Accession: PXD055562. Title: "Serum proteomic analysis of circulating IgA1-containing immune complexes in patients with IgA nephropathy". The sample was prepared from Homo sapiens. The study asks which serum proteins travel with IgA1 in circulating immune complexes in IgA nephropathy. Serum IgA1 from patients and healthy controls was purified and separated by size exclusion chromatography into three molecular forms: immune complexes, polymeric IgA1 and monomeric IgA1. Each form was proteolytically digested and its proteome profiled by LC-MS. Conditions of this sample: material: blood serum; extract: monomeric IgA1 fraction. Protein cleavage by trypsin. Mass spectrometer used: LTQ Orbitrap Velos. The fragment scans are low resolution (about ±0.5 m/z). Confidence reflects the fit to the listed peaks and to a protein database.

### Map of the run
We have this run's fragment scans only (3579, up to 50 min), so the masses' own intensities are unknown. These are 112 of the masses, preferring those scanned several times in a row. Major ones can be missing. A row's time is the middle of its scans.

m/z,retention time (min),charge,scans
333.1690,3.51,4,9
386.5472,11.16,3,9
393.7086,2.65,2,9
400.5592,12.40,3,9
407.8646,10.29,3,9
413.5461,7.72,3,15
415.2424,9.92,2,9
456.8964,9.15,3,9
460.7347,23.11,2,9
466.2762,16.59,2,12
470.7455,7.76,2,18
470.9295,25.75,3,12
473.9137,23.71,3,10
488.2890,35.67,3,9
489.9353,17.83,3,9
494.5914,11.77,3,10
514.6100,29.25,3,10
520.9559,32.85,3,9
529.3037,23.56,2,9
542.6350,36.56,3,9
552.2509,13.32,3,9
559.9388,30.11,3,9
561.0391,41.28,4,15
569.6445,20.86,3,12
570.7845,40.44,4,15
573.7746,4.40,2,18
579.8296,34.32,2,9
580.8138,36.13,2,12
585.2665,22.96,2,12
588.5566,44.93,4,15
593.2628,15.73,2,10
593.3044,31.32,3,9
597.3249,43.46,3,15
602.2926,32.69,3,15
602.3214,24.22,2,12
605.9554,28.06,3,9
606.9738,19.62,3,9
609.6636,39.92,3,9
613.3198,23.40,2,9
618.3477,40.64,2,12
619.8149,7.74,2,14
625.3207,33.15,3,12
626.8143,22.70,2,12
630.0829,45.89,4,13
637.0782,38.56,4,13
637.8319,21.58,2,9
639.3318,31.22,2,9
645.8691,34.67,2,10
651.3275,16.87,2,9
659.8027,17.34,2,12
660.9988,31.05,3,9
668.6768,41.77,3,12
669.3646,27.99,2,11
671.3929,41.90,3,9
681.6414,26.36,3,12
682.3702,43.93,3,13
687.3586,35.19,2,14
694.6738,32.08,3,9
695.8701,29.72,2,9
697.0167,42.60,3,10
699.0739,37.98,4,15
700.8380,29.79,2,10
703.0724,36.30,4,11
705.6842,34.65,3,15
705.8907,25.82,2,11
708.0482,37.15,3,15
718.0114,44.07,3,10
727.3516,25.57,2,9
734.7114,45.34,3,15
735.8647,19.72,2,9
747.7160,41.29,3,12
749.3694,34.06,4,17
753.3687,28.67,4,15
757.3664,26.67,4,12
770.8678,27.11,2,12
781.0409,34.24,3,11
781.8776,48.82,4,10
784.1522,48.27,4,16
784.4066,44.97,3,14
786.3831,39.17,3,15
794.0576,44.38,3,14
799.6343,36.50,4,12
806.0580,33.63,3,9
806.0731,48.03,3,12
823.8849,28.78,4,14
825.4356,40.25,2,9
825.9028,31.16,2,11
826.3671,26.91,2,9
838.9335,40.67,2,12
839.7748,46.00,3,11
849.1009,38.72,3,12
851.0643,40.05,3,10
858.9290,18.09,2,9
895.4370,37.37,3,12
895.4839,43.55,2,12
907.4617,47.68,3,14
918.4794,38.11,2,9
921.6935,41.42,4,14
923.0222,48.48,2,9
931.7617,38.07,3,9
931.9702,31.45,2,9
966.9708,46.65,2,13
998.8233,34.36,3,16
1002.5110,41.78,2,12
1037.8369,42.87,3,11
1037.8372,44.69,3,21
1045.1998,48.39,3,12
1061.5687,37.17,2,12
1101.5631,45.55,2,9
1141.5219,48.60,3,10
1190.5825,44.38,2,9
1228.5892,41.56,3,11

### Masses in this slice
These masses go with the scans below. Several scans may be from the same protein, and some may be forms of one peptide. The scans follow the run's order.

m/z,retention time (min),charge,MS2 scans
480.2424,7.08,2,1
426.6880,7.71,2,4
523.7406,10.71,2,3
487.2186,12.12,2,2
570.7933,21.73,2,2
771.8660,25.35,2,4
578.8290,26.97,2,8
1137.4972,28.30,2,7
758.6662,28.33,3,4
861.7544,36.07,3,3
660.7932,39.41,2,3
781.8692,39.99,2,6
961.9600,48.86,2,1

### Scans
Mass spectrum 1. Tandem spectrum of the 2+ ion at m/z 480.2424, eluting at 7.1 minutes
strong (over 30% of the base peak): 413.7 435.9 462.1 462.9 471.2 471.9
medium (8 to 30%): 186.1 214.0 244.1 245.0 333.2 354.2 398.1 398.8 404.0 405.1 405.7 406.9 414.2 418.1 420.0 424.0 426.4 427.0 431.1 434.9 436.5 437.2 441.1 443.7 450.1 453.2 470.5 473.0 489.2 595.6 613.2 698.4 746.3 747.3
Assignment: NVKENIQD, fairly high, 95%
Protein: Inter-alpha-trypsin inhibitor heavy chain H2 (ITIH2, P19823)
Peaks accounted for: 489.2 [y4]; 746.3 [y6]; 214.0 [b2]; 698.4 [b6]; 413.7 [b7(2+)]; 244.1 [y2-18]; 245.0 [y2-17]; 453.2 [b4-18]; 186.1 [a2]

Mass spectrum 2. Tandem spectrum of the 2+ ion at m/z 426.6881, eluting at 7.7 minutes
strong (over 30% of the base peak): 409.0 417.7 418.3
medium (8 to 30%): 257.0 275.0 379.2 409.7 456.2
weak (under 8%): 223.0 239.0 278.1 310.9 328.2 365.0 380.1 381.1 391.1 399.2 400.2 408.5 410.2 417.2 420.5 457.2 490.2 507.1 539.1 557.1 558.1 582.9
Assignment: ECLQTCR, high, 99%
Protein: Protein AMBP (AMBP, P02760)
Peaks accounted for: 278.1 [y2]; 379.2 [y3]; 507.1 [y4]; 310.9 [y5(2+)]; 328.2 [b3-18]; 456.2 [b4-18]; 557.1 [b5-18]; 417.7 [precursor-18(2+)]; 380.1 [y3 M+1]

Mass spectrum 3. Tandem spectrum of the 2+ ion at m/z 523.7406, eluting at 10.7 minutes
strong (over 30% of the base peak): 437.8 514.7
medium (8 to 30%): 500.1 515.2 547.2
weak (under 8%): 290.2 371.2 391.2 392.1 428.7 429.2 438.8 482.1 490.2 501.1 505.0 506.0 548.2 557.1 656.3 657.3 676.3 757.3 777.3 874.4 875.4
Assignment: GDPTEGVTDR, high, 99%
Protein: Inter-alpha-trypsin inhibitor heavy chain H1 (ITIH1, P19827)
Peaks accounted for: 391.2 [y3]; 490.2 [y4]; 547.2 [y5]; 676.3 [y6]; 777.3 [y7]; 874.4 [y8]; 437.8 [y8(2+)]; 500.1 [b5]; 656.3 [b7]; 757.3 [b8]; 428.7 [y8-18(2+)]; 482.1 [b5-18]; 514.7 [precursor-18(2+)]; 392.1 [y3 M+1]; 501.1 [b5 M+1]; 548.2 [y5 M+1]; 657.3 [b7 M+1]; 875.4 [y8 M+1]

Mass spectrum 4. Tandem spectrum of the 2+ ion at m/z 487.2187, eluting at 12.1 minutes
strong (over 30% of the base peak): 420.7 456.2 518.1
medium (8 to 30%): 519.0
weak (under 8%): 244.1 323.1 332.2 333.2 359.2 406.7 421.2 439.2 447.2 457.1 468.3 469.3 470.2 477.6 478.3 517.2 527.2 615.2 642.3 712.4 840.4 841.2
Assignment: M[Oxidation]LADAPPQD, high, 99%
Protein: Inter-alpha-trypsin inhibitor heavy chain H2 (ITIH2, P19823)
Peaks accounted for: 359.2 [y3]; 456.2 [y4]; 527.2 [y5]; 642.3 [y6]; 447.2 [b4]; 518.1 [b5]; 615.2 [b6]; 712.4 [b7]; 840.4 [b8]; 478.3 [precursor-18(2+)]; 457.1 [y4 M+1]; 519.0 [b5 M+1]; 841.2 [b8 M+1]

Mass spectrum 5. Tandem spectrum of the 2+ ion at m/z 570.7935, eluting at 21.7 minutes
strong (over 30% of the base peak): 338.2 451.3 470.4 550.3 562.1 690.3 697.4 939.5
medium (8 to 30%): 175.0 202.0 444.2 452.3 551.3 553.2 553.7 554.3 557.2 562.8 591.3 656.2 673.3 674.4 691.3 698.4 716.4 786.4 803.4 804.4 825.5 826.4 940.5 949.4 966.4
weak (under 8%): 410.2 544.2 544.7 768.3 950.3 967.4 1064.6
Assignment: SNNQFVLYR, high, 99%
Protein: Kininogen-1 (KNG1, P01042)
Peaks accounted for: 175.0 [y1]; 338.2 [y2]; 451.3 [y3]; 550.3 [y4]; 697.4 [y5]; 825.5 [y6]; 939.5 [y7]; 470.4 [y7(2+)]; 202.0 [b2]; 444.2 [b4]; 591.3 [b5]; 690.3 [b6]; 803.4 [b7]; 966.4 [b8]; 673.3 [b6-17]; 786.4 [b7-17]; 949.4 [b8-17]; 562.1 [precursor-18(2+)]; 452.3 [y3 M+1]; 551.3 [y4 M+1]; 674.4 [b6-17 M+1]; 691.3 [b6 M+1]; 698.4 [y5 M+1]; 804.4 [b7 M+1]; 826.4 [y6 M+1]; 940.5 [y7 M+1]; 950.3 [b8-17 M+1]; 967.4 [b8 M+1]

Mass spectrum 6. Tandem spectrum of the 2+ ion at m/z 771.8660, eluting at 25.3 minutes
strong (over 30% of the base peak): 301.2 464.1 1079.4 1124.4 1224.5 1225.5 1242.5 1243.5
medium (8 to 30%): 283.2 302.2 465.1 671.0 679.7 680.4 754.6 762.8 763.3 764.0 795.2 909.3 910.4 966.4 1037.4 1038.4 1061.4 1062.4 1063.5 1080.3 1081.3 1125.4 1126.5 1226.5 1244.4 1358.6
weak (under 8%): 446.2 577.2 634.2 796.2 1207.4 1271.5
Assignment: IASFSQNCDIYPGK, high, 99%
Protein: Kininogen-1 (KNG1, P01042)
Peaks accounted for: 301.2 [y3]; 464.1 [y4]; 577.2 [y5]; 795.2 [y7]; 909.3 [y8]; 1037.4 [y9]; 1124.4 [y10]; 1271.5 [y11]; 1358.6 [y12]; 679.7 [y12(2+)]; 634.2 [b6]; 966.4 [b9]; 1079.4 [b10]; 1242.5 [b11]; 283.2 [y3-18]; 446.2 [y4-18]; 1061.4 [b10-18]; 1224.5 [b11-18]; 1225.5 [b11-17]; 762.8 [precursor-18(2+)]; 465.1 [y4 M+1]; 796.2 [y7 M+1]; 910.4 [y8 M+1]; 1038.4 [y9 M+1]; 1080.3 [b10 M+1]; 1125.4 [y10 M+1]; 1226.5 [b11-17 M+1]; 1243.5 [b11 M+1]

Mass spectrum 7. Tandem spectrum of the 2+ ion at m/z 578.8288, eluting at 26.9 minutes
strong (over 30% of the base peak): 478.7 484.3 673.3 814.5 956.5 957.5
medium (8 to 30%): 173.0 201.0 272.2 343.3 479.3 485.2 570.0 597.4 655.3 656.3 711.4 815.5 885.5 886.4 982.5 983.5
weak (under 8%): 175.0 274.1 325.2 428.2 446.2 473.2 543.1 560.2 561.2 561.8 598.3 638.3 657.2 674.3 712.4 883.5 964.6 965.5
Assignment: TVAACNLPIVR, high, 99%
Protein: Protein AMBP (AMBP, P02760)
Peaks accounted for: 175.0 [y1]; 274.1 [y2]; 484.3 [y4]; 597.4 [y5]; 711.4 [y6]; 814.5 [y7]; 885.5 [y8]; 956.5 [y9]; 478.7 [y9(2+)]; 201.0 [b2]; 272.2 [b3]; 343.3 [b4]; 446.2 [b5]; 560.2 [b6]; 673.3 [b7]; 883.5 [b9]; 982.5 [b10]; 325.2 [b4-18]; 428.2 [b5-18]; 543.1 [b6-17]; 655.3 [b7-18]; 656.3 [b7-17]; 964.6 [b10-18]; 965.5 [b10-17]; 173.0 [a2]; 570.0 [precursor-18(2+)]; 485.2 [y4 M+1]; 598.3 [y5 M+1]; 657.2 [b7-17 M+1]; 674.3 [b7 M+1]; 712.4 [y6 M+1]; 815.5 [y7 M+1]; 886.4 [y8 M+1]; 957.5 [y9 M+1]; 983.5 [b10 M+1]

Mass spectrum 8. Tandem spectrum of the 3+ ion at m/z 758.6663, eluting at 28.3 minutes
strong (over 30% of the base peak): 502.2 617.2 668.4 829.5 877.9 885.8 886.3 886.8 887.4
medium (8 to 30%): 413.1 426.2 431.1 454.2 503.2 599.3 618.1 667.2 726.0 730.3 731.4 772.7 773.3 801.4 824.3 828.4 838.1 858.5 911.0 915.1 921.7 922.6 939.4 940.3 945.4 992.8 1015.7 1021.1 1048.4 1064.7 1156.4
Assignment: MLADAPPQDPSCCSGALYYGSK, high, 99%
Protein: Inter-alpha-trypsin inhibitor heavy chain H2 (ITIH2, P19823)
Peaks accounted for: 454.2 [y4]; 617.2 [y5]; 730.3 [y6]; 801.4 [y7]; 858.5 [y8]; 945.4 [y9]; 1048.4 [y10]; 668.4 [y13(2+)]; 726.0 [y14(2+)]; 886.8 [y17(2+)]; 922.6 [y18(2+)]; 1015.7 [y20(2+)]; 431.1 [b4]; 502.2 [b5]; 599.3 [b6]; 824.3 [b8]; 939.4 [b9]; 772.7 [b16(2+)]; 829.5 [b17(2+)]; 911.0 [b18(2+)]; 992.8 [b19(2+)]; 1021.1 [b20(2+)]; 1064.7 [b21(2+)]; 877.9 [y17-18(2+)]; 413.1 [b4-18]; 503.2 [b5 M+1]; 618.1 [y5 M+1]; 731.4 [y6 M+1]; 940.3 [b9 M+1]

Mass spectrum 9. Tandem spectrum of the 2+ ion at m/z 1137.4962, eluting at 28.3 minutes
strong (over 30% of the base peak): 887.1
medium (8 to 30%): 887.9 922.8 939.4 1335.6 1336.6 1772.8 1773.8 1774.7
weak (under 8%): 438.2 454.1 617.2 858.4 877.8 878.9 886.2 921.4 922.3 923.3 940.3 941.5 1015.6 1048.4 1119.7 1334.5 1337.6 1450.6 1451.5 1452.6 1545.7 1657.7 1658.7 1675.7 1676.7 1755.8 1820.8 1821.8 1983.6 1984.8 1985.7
Same neutral mass as scan 8, in a different charge state and at about the same time. Recurring here: that scan's b9, y4, y5, y8, y10, y17(2+), y18(2+) and y20(2+).
Assignment: MLADAPPQDPSCCSGALYYGSK, high, 99%
Protein: Inter-alpha-trypsin inhibitor heavy chain H2 (ITIH2, P19823)
Peaks accounted for: 454.1 [y4]; 617.2 [y5]; 858.4 [y8]; 1048.4 [y10]; 1335.6 [y13]; 1450.6 [y14]; 1675.7 [y16]; 1772.8 [y17]; 887.1 [y17(2+)]; 922.8 [y18(2+)]; 1015.6 [y20(2+)]; 939.4 [b9]; 1820.8 [b18]; 921.4 [b9-18]; 922.3 [b9-17]; 940.3 [b9 M+1]; 1336.6 [y13 M+1]; 1451.5 [y14 M+1]; 1676.7 [y16 M+1]; 1773.8 [y17 M+1]

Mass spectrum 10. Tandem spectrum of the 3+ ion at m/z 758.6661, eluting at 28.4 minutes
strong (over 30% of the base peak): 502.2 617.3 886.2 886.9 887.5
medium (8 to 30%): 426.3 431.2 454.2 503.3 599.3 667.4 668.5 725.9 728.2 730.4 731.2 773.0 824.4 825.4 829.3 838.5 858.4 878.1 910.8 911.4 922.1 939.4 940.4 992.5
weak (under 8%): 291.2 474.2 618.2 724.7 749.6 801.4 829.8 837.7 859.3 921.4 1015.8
The same precursor as scan 8 and at about the same time. The peaks in common include that scan's y4, y5, y6, y7, y8, y13(2+), y14(2+) and y17(2+).
Assignment: MLADAPPQDPSCCSGALYYGSK, high, 99%
Protein: Inter-alpha-trypsin inhibitor heavy chain H2 (ITIH2, P19823)
Peaks accounted for: 291.2 [y3]; 454.2 [y4]; 617.3 [y5]; 730.4 [y6]; 801.4 [y7]; 858.4 [y8]; 668.5 [y13(2+)]; 725.9 [y14(2+)]; 838.5 [y16(2+)]; 886.9 [y17(2+)]; 431.2 [b4]; 502.2 [b5]; 599.3 [b6]; 824.4 [b8]; 939.4 [b9]; 773.0 [b16(2+)]; 910.8 [b18(2+)]; 992.5 [b19(2+)]; 878.1 [y17-18(2+)]; 921.4 [b9-18]; 474.2 [a5]; 829.3 [b17(2+) or y16-18(2+)]; 503.3 [b5 M+1]; 618.2 [y5 M+1]; 731.2 [y6 M+1]; 825.4 [b8 M+1]; 859.3 [y8 M+1]; 940.4 [b9 M+1]

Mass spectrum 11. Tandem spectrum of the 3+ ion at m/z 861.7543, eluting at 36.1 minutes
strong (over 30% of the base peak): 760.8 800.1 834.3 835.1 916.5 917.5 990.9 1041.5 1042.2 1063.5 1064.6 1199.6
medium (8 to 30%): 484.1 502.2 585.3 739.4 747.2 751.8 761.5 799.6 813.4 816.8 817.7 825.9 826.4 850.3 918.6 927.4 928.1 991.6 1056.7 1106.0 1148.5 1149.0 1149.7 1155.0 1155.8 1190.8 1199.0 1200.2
Assignment: SVTDVTQNNFHNYFGGSEIVVAGK, high, 99%
Protein: Inter-alpha-trypsin inhibitor heavy chain H2 (ITIH2, P19823)
Peaks accounted for: 916.5 [y10]; 1063.5 [y11]; 739.4 [y14(2+)]; 813.4 [y15(2+)]; 927.4 [y17(2+)]; 990.9 [y18(2+)]; 1041.5 [y19(2+)]; 1149.0 [y21(2+)]; 1199.0 [y22(2+)]; 800.1 [y22(3+)]; 502.2 [b5]; 760.8 [b13(2+)]; 834.3 [b14(2+)]; 1106.0 [b20(2+)]; 1155.0 [b21(2+)]; 1190.8 [b22(2+)]; 484.1 [b5-18]; 585.3 [b6-18]; 751.8 [b13-18(2+)]; 917.5 [y10 M+1]; 1064.6 [y11 M+1]

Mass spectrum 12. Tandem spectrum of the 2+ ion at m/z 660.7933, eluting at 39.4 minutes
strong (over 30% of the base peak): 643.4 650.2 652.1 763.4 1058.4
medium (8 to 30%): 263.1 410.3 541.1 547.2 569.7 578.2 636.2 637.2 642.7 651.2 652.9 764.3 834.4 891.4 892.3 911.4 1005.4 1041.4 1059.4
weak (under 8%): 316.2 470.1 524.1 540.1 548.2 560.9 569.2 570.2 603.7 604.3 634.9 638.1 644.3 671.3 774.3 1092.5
Assignment: GGNSNGALCHFPF, high, 99%
Protein: Fibronectin (FN1, P02751)
Peaks accounted for: 263.1 [y2]; 410.3 [y3]; 547.2 [y4]; 650.2 [y5]; 763.4 [y6]; 834.4 [y7]; 891.4 [y8]; 1005.4 [y9]; 1092.5 [y10]; 603.7 [y11(2+)]; 316.2 [b4]; 671.3 [b8]; 774.3 [b9]; 911.4 [b10]; 1058.4 [b11]; 578.2 [b12(2+)]; 470.1 [b6-17]; 540.1 [b7-18]; 541.1 [b7-17]; 1041.4 [b11-17]; 652.1 [precursor-18(2+)]; 651.2 [y5 M+1]; 764.3 [y6 M+1]; 892.3 [y8 M+1]; 1059.4 [b11 M+1]

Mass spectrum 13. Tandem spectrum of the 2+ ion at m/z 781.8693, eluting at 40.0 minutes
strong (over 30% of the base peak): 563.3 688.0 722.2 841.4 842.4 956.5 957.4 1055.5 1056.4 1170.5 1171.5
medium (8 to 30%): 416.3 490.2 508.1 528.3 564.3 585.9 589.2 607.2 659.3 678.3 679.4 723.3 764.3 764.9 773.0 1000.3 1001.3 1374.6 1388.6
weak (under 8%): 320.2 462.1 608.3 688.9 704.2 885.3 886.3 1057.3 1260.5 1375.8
Assignment: GMGFDVDYDFLKR, high, 99%
Protein: Inter-alpha-trypsin inhibitor heavy chain H2 (ITIH2, P19823)
Peaks accounted for: 416.3 [y3]; 563.3 [y4]; 678.3 [y5]; 841.4 [y6]; 956.5 [y7]; 1055.5 [y8]; 528.3 [y8(2+)]; 1170.5 [y9]; 585.9 [y9(2+)]; 659.3 [y10(2+)]; 1374.6 [y11]; 688.0 [y11(2+)]; 508.1 [b5]; 607.2 [b6]; 722.2 [b7]; 885.3 [b8]; 1000.3 [b9]; 1260.5 [b11]; 1388.6 [b12]; 490.2 [b5-18]; 589.2 [b6-18]; 704.2 [b7-18]; 773.0 [precursor-18(2+)]; 564.3 [y4 M+1]; 608.3 [b6 M+1]; 679.4 [y5 M+1]; 723.3 [b7 M+1]; 842.4 [y6 M+1]; 957.4 [y7 M+1]; 1001.3 [b9 M+1]; 1056.4 [y8 M+1]; 1171.5 [y9 M+1]; 1375.8 [y11 M+1]

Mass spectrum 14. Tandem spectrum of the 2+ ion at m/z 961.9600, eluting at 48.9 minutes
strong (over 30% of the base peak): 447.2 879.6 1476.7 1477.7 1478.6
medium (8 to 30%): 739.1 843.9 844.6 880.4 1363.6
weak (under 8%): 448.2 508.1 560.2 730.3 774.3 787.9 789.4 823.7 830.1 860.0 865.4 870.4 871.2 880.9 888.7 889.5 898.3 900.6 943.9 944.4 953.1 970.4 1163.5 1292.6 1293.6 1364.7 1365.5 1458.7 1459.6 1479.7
Assignment: KGDTFSCMVGHEALPLAF, high, 99%
Protein: Immunoglobulin heavy constant alpha 1 (IGHA1, P01876)
Peaks accounted for: 447.2 [y4]; 560.2 [y5]; 870.4 [b8]; 1163.5 [b11]; 1292.6 [b12]; 1363.6 [b13]; 1476.7 [b14]; 739.1 [b14(2+)]; 843.9 [b16(2+)]; 879.6 [b17(2+)]; 1458.7 [b14-18]; 953.1 [precursor-18(2+)]; 448.2 [y4 M+1]; 1293.6 [b12 M+1]; 1364.7 [b13 M+1]; 1477.7 [b14 M+1]

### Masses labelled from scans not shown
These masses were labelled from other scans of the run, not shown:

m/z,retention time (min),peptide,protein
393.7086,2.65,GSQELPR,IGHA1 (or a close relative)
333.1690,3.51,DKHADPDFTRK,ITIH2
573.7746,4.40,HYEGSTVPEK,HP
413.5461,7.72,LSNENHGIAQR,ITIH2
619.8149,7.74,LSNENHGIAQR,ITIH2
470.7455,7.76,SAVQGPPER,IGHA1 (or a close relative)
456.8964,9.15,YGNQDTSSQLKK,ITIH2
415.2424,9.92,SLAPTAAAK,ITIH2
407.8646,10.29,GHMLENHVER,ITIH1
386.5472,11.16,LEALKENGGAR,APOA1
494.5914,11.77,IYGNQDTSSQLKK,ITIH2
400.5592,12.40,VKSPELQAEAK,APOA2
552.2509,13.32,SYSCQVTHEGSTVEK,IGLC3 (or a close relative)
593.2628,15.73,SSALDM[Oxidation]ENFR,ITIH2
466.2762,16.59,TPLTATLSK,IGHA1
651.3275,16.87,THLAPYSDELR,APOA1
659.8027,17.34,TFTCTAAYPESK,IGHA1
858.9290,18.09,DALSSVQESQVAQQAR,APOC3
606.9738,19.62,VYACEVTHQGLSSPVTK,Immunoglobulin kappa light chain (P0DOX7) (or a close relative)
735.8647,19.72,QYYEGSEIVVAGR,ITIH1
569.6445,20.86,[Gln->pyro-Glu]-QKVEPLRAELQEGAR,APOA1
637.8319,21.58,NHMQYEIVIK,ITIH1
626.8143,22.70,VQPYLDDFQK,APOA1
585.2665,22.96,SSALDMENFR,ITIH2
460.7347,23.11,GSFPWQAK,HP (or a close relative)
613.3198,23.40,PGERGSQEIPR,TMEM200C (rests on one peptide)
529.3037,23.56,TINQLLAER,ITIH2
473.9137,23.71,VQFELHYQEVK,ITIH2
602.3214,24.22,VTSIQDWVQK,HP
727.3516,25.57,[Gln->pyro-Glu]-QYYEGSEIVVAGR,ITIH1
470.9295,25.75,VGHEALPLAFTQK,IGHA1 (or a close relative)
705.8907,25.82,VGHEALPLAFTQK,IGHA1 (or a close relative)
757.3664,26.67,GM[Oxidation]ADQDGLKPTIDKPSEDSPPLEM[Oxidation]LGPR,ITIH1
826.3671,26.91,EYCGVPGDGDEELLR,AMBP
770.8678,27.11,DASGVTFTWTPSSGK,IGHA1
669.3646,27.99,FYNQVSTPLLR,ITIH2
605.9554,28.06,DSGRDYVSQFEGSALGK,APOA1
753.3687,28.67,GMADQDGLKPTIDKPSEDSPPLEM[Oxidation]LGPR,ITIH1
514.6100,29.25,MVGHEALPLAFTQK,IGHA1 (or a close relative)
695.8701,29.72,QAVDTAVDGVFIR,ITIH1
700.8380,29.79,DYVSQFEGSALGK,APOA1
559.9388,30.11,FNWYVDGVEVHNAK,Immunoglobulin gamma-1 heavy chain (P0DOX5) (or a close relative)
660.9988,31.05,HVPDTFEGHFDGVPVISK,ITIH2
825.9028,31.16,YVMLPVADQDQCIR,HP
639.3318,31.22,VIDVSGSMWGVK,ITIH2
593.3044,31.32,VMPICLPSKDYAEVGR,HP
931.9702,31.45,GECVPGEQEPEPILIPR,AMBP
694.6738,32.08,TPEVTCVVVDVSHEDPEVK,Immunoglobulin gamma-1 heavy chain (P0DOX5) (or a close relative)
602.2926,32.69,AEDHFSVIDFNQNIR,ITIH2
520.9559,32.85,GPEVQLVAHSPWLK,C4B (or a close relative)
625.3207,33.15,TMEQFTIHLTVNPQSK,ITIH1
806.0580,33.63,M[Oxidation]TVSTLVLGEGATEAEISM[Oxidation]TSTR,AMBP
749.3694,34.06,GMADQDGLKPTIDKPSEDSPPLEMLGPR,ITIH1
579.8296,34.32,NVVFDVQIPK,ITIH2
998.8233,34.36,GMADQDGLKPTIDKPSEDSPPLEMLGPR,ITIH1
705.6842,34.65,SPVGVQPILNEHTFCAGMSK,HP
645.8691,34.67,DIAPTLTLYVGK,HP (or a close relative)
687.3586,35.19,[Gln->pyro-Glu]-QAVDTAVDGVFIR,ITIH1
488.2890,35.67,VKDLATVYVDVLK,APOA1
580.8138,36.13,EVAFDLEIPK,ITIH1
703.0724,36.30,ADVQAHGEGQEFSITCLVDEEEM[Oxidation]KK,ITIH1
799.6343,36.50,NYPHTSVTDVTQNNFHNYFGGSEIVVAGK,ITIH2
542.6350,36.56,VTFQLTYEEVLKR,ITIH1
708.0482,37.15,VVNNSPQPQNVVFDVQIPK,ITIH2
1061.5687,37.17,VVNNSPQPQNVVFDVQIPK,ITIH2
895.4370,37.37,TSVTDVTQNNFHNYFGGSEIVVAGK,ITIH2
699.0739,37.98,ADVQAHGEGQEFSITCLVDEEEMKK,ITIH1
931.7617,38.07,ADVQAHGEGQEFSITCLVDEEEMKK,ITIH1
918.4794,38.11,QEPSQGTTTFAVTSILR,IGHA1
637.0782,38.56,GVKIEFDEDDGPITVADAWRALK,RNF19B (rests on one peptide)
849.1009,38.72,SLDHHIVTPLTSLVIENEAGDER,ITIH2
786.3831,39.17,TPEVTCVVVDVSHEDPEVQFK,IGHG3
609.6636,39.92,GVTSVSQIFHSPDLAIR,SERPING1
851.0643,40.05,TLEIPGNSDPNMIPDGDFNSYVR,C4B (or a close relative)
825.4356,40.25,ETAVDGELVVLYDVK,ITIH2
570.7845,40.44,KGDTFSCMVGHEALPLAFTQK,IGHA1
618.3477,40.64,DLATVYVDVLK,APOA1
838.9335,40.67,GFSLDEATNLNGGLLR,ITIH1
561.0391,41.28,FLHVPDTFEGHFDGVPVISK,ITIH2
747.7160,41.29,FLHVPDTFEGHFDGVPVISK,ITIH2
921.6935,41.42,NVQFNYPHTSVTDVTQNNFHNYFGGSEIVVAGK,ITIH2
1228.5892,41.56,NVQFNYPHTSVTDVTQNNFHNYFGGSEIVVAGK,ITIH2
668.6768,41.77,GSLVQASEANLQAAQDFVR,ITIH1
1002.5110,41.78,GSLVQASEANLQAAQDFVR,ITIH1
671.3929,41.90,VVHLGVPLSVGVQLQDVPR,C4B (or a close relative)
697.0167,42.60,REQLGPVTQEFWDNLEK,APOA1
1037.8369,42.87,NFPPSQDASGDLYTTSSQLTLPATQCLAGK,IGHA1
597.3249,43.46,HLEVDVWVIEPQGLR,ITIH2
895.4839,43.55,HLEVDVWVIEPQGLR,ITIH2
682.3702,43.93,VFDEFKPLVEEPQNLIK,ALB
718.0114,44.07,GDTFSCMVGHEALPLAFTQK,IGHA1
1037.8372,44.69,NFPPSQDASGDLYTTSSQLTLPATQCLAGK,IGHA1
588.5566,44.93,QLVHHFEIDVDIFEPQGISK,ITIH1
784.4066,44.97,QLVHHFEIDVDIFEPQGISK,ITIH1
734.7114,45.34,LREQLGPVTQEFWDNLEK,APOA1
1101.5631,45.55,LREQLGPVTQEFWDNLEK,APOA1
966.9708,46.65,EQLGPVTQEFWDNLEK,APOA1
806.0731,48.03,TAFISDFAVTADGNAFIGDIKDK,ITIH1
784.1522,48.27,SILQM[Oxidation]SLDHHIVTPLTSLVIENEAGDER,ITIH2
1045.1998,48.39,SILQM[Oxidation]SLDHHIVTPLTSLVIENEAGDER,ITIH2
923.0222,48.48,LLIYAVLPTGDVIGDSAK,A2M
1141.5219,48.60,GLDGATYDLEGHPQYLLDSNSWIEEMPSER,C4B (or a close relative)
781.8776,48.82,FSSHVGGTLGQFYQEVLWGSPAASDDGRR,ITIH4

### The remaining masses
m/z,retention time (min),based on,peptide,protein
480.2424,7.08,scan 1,NVKENIQD,ITIH2
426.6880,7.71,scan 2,ECLQTCR,AMBP
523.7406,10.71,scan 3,GDPTEGVTDR,ITIH1
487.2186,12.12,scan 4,M[Oxidation]LADAPPQD,ITIH2
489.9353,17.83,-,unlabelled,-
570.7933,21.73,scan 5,SNNQFVLYR,KNG1
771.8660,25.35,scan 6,IASFSQNCDIYPGK,KNG1
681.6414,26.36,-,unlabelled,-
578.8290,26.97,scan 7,TVAACNLPIVR,AMBP
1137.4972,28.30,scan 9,MLADAPPQDPSCCSGALYYGSK,ITIH2
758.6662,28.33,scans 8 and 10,MLADAPPQDPSCCSGALYYGSK,ITIH2
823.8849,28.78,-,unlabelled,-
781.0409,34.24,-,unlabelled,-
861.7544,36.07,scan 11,SVTDVTQNNFHNYFGGSEIVVAGK,ITIH2
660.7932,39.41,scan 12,GGNSNGALCHFPF,FN1
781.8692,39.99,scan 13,GMGFDVDYDFLKR,ITIH2
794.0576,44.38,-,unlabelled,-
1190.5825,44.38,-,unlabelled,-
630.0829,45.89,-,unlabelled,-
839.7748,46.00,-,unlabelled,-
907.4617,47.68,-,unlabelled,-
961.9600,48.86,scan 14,KGDTFSCMVGHEALPLAF,IGHA1

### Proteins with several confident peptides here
- Scans 1, 4, 8, 9, 10, 11 and 13: 5 peptides of Inter-alpha-trypsin inhibitor heavy chain H2 (ITIH2, P19823). These scans cover residues 437-444, 452-464, 509-532 and 639-660 of its 946 residues.
- Scans 2 and 7: 2 peptides of Protein AMBP (AMBP, P02760). These scans cover residues 276-293 of its 352 residues.
- Scans 5 and 6: 2 peptides of Kininogen-1 (KNG1, P01042). These scans cover residues 50-58 and 241-254 of its 644 residues.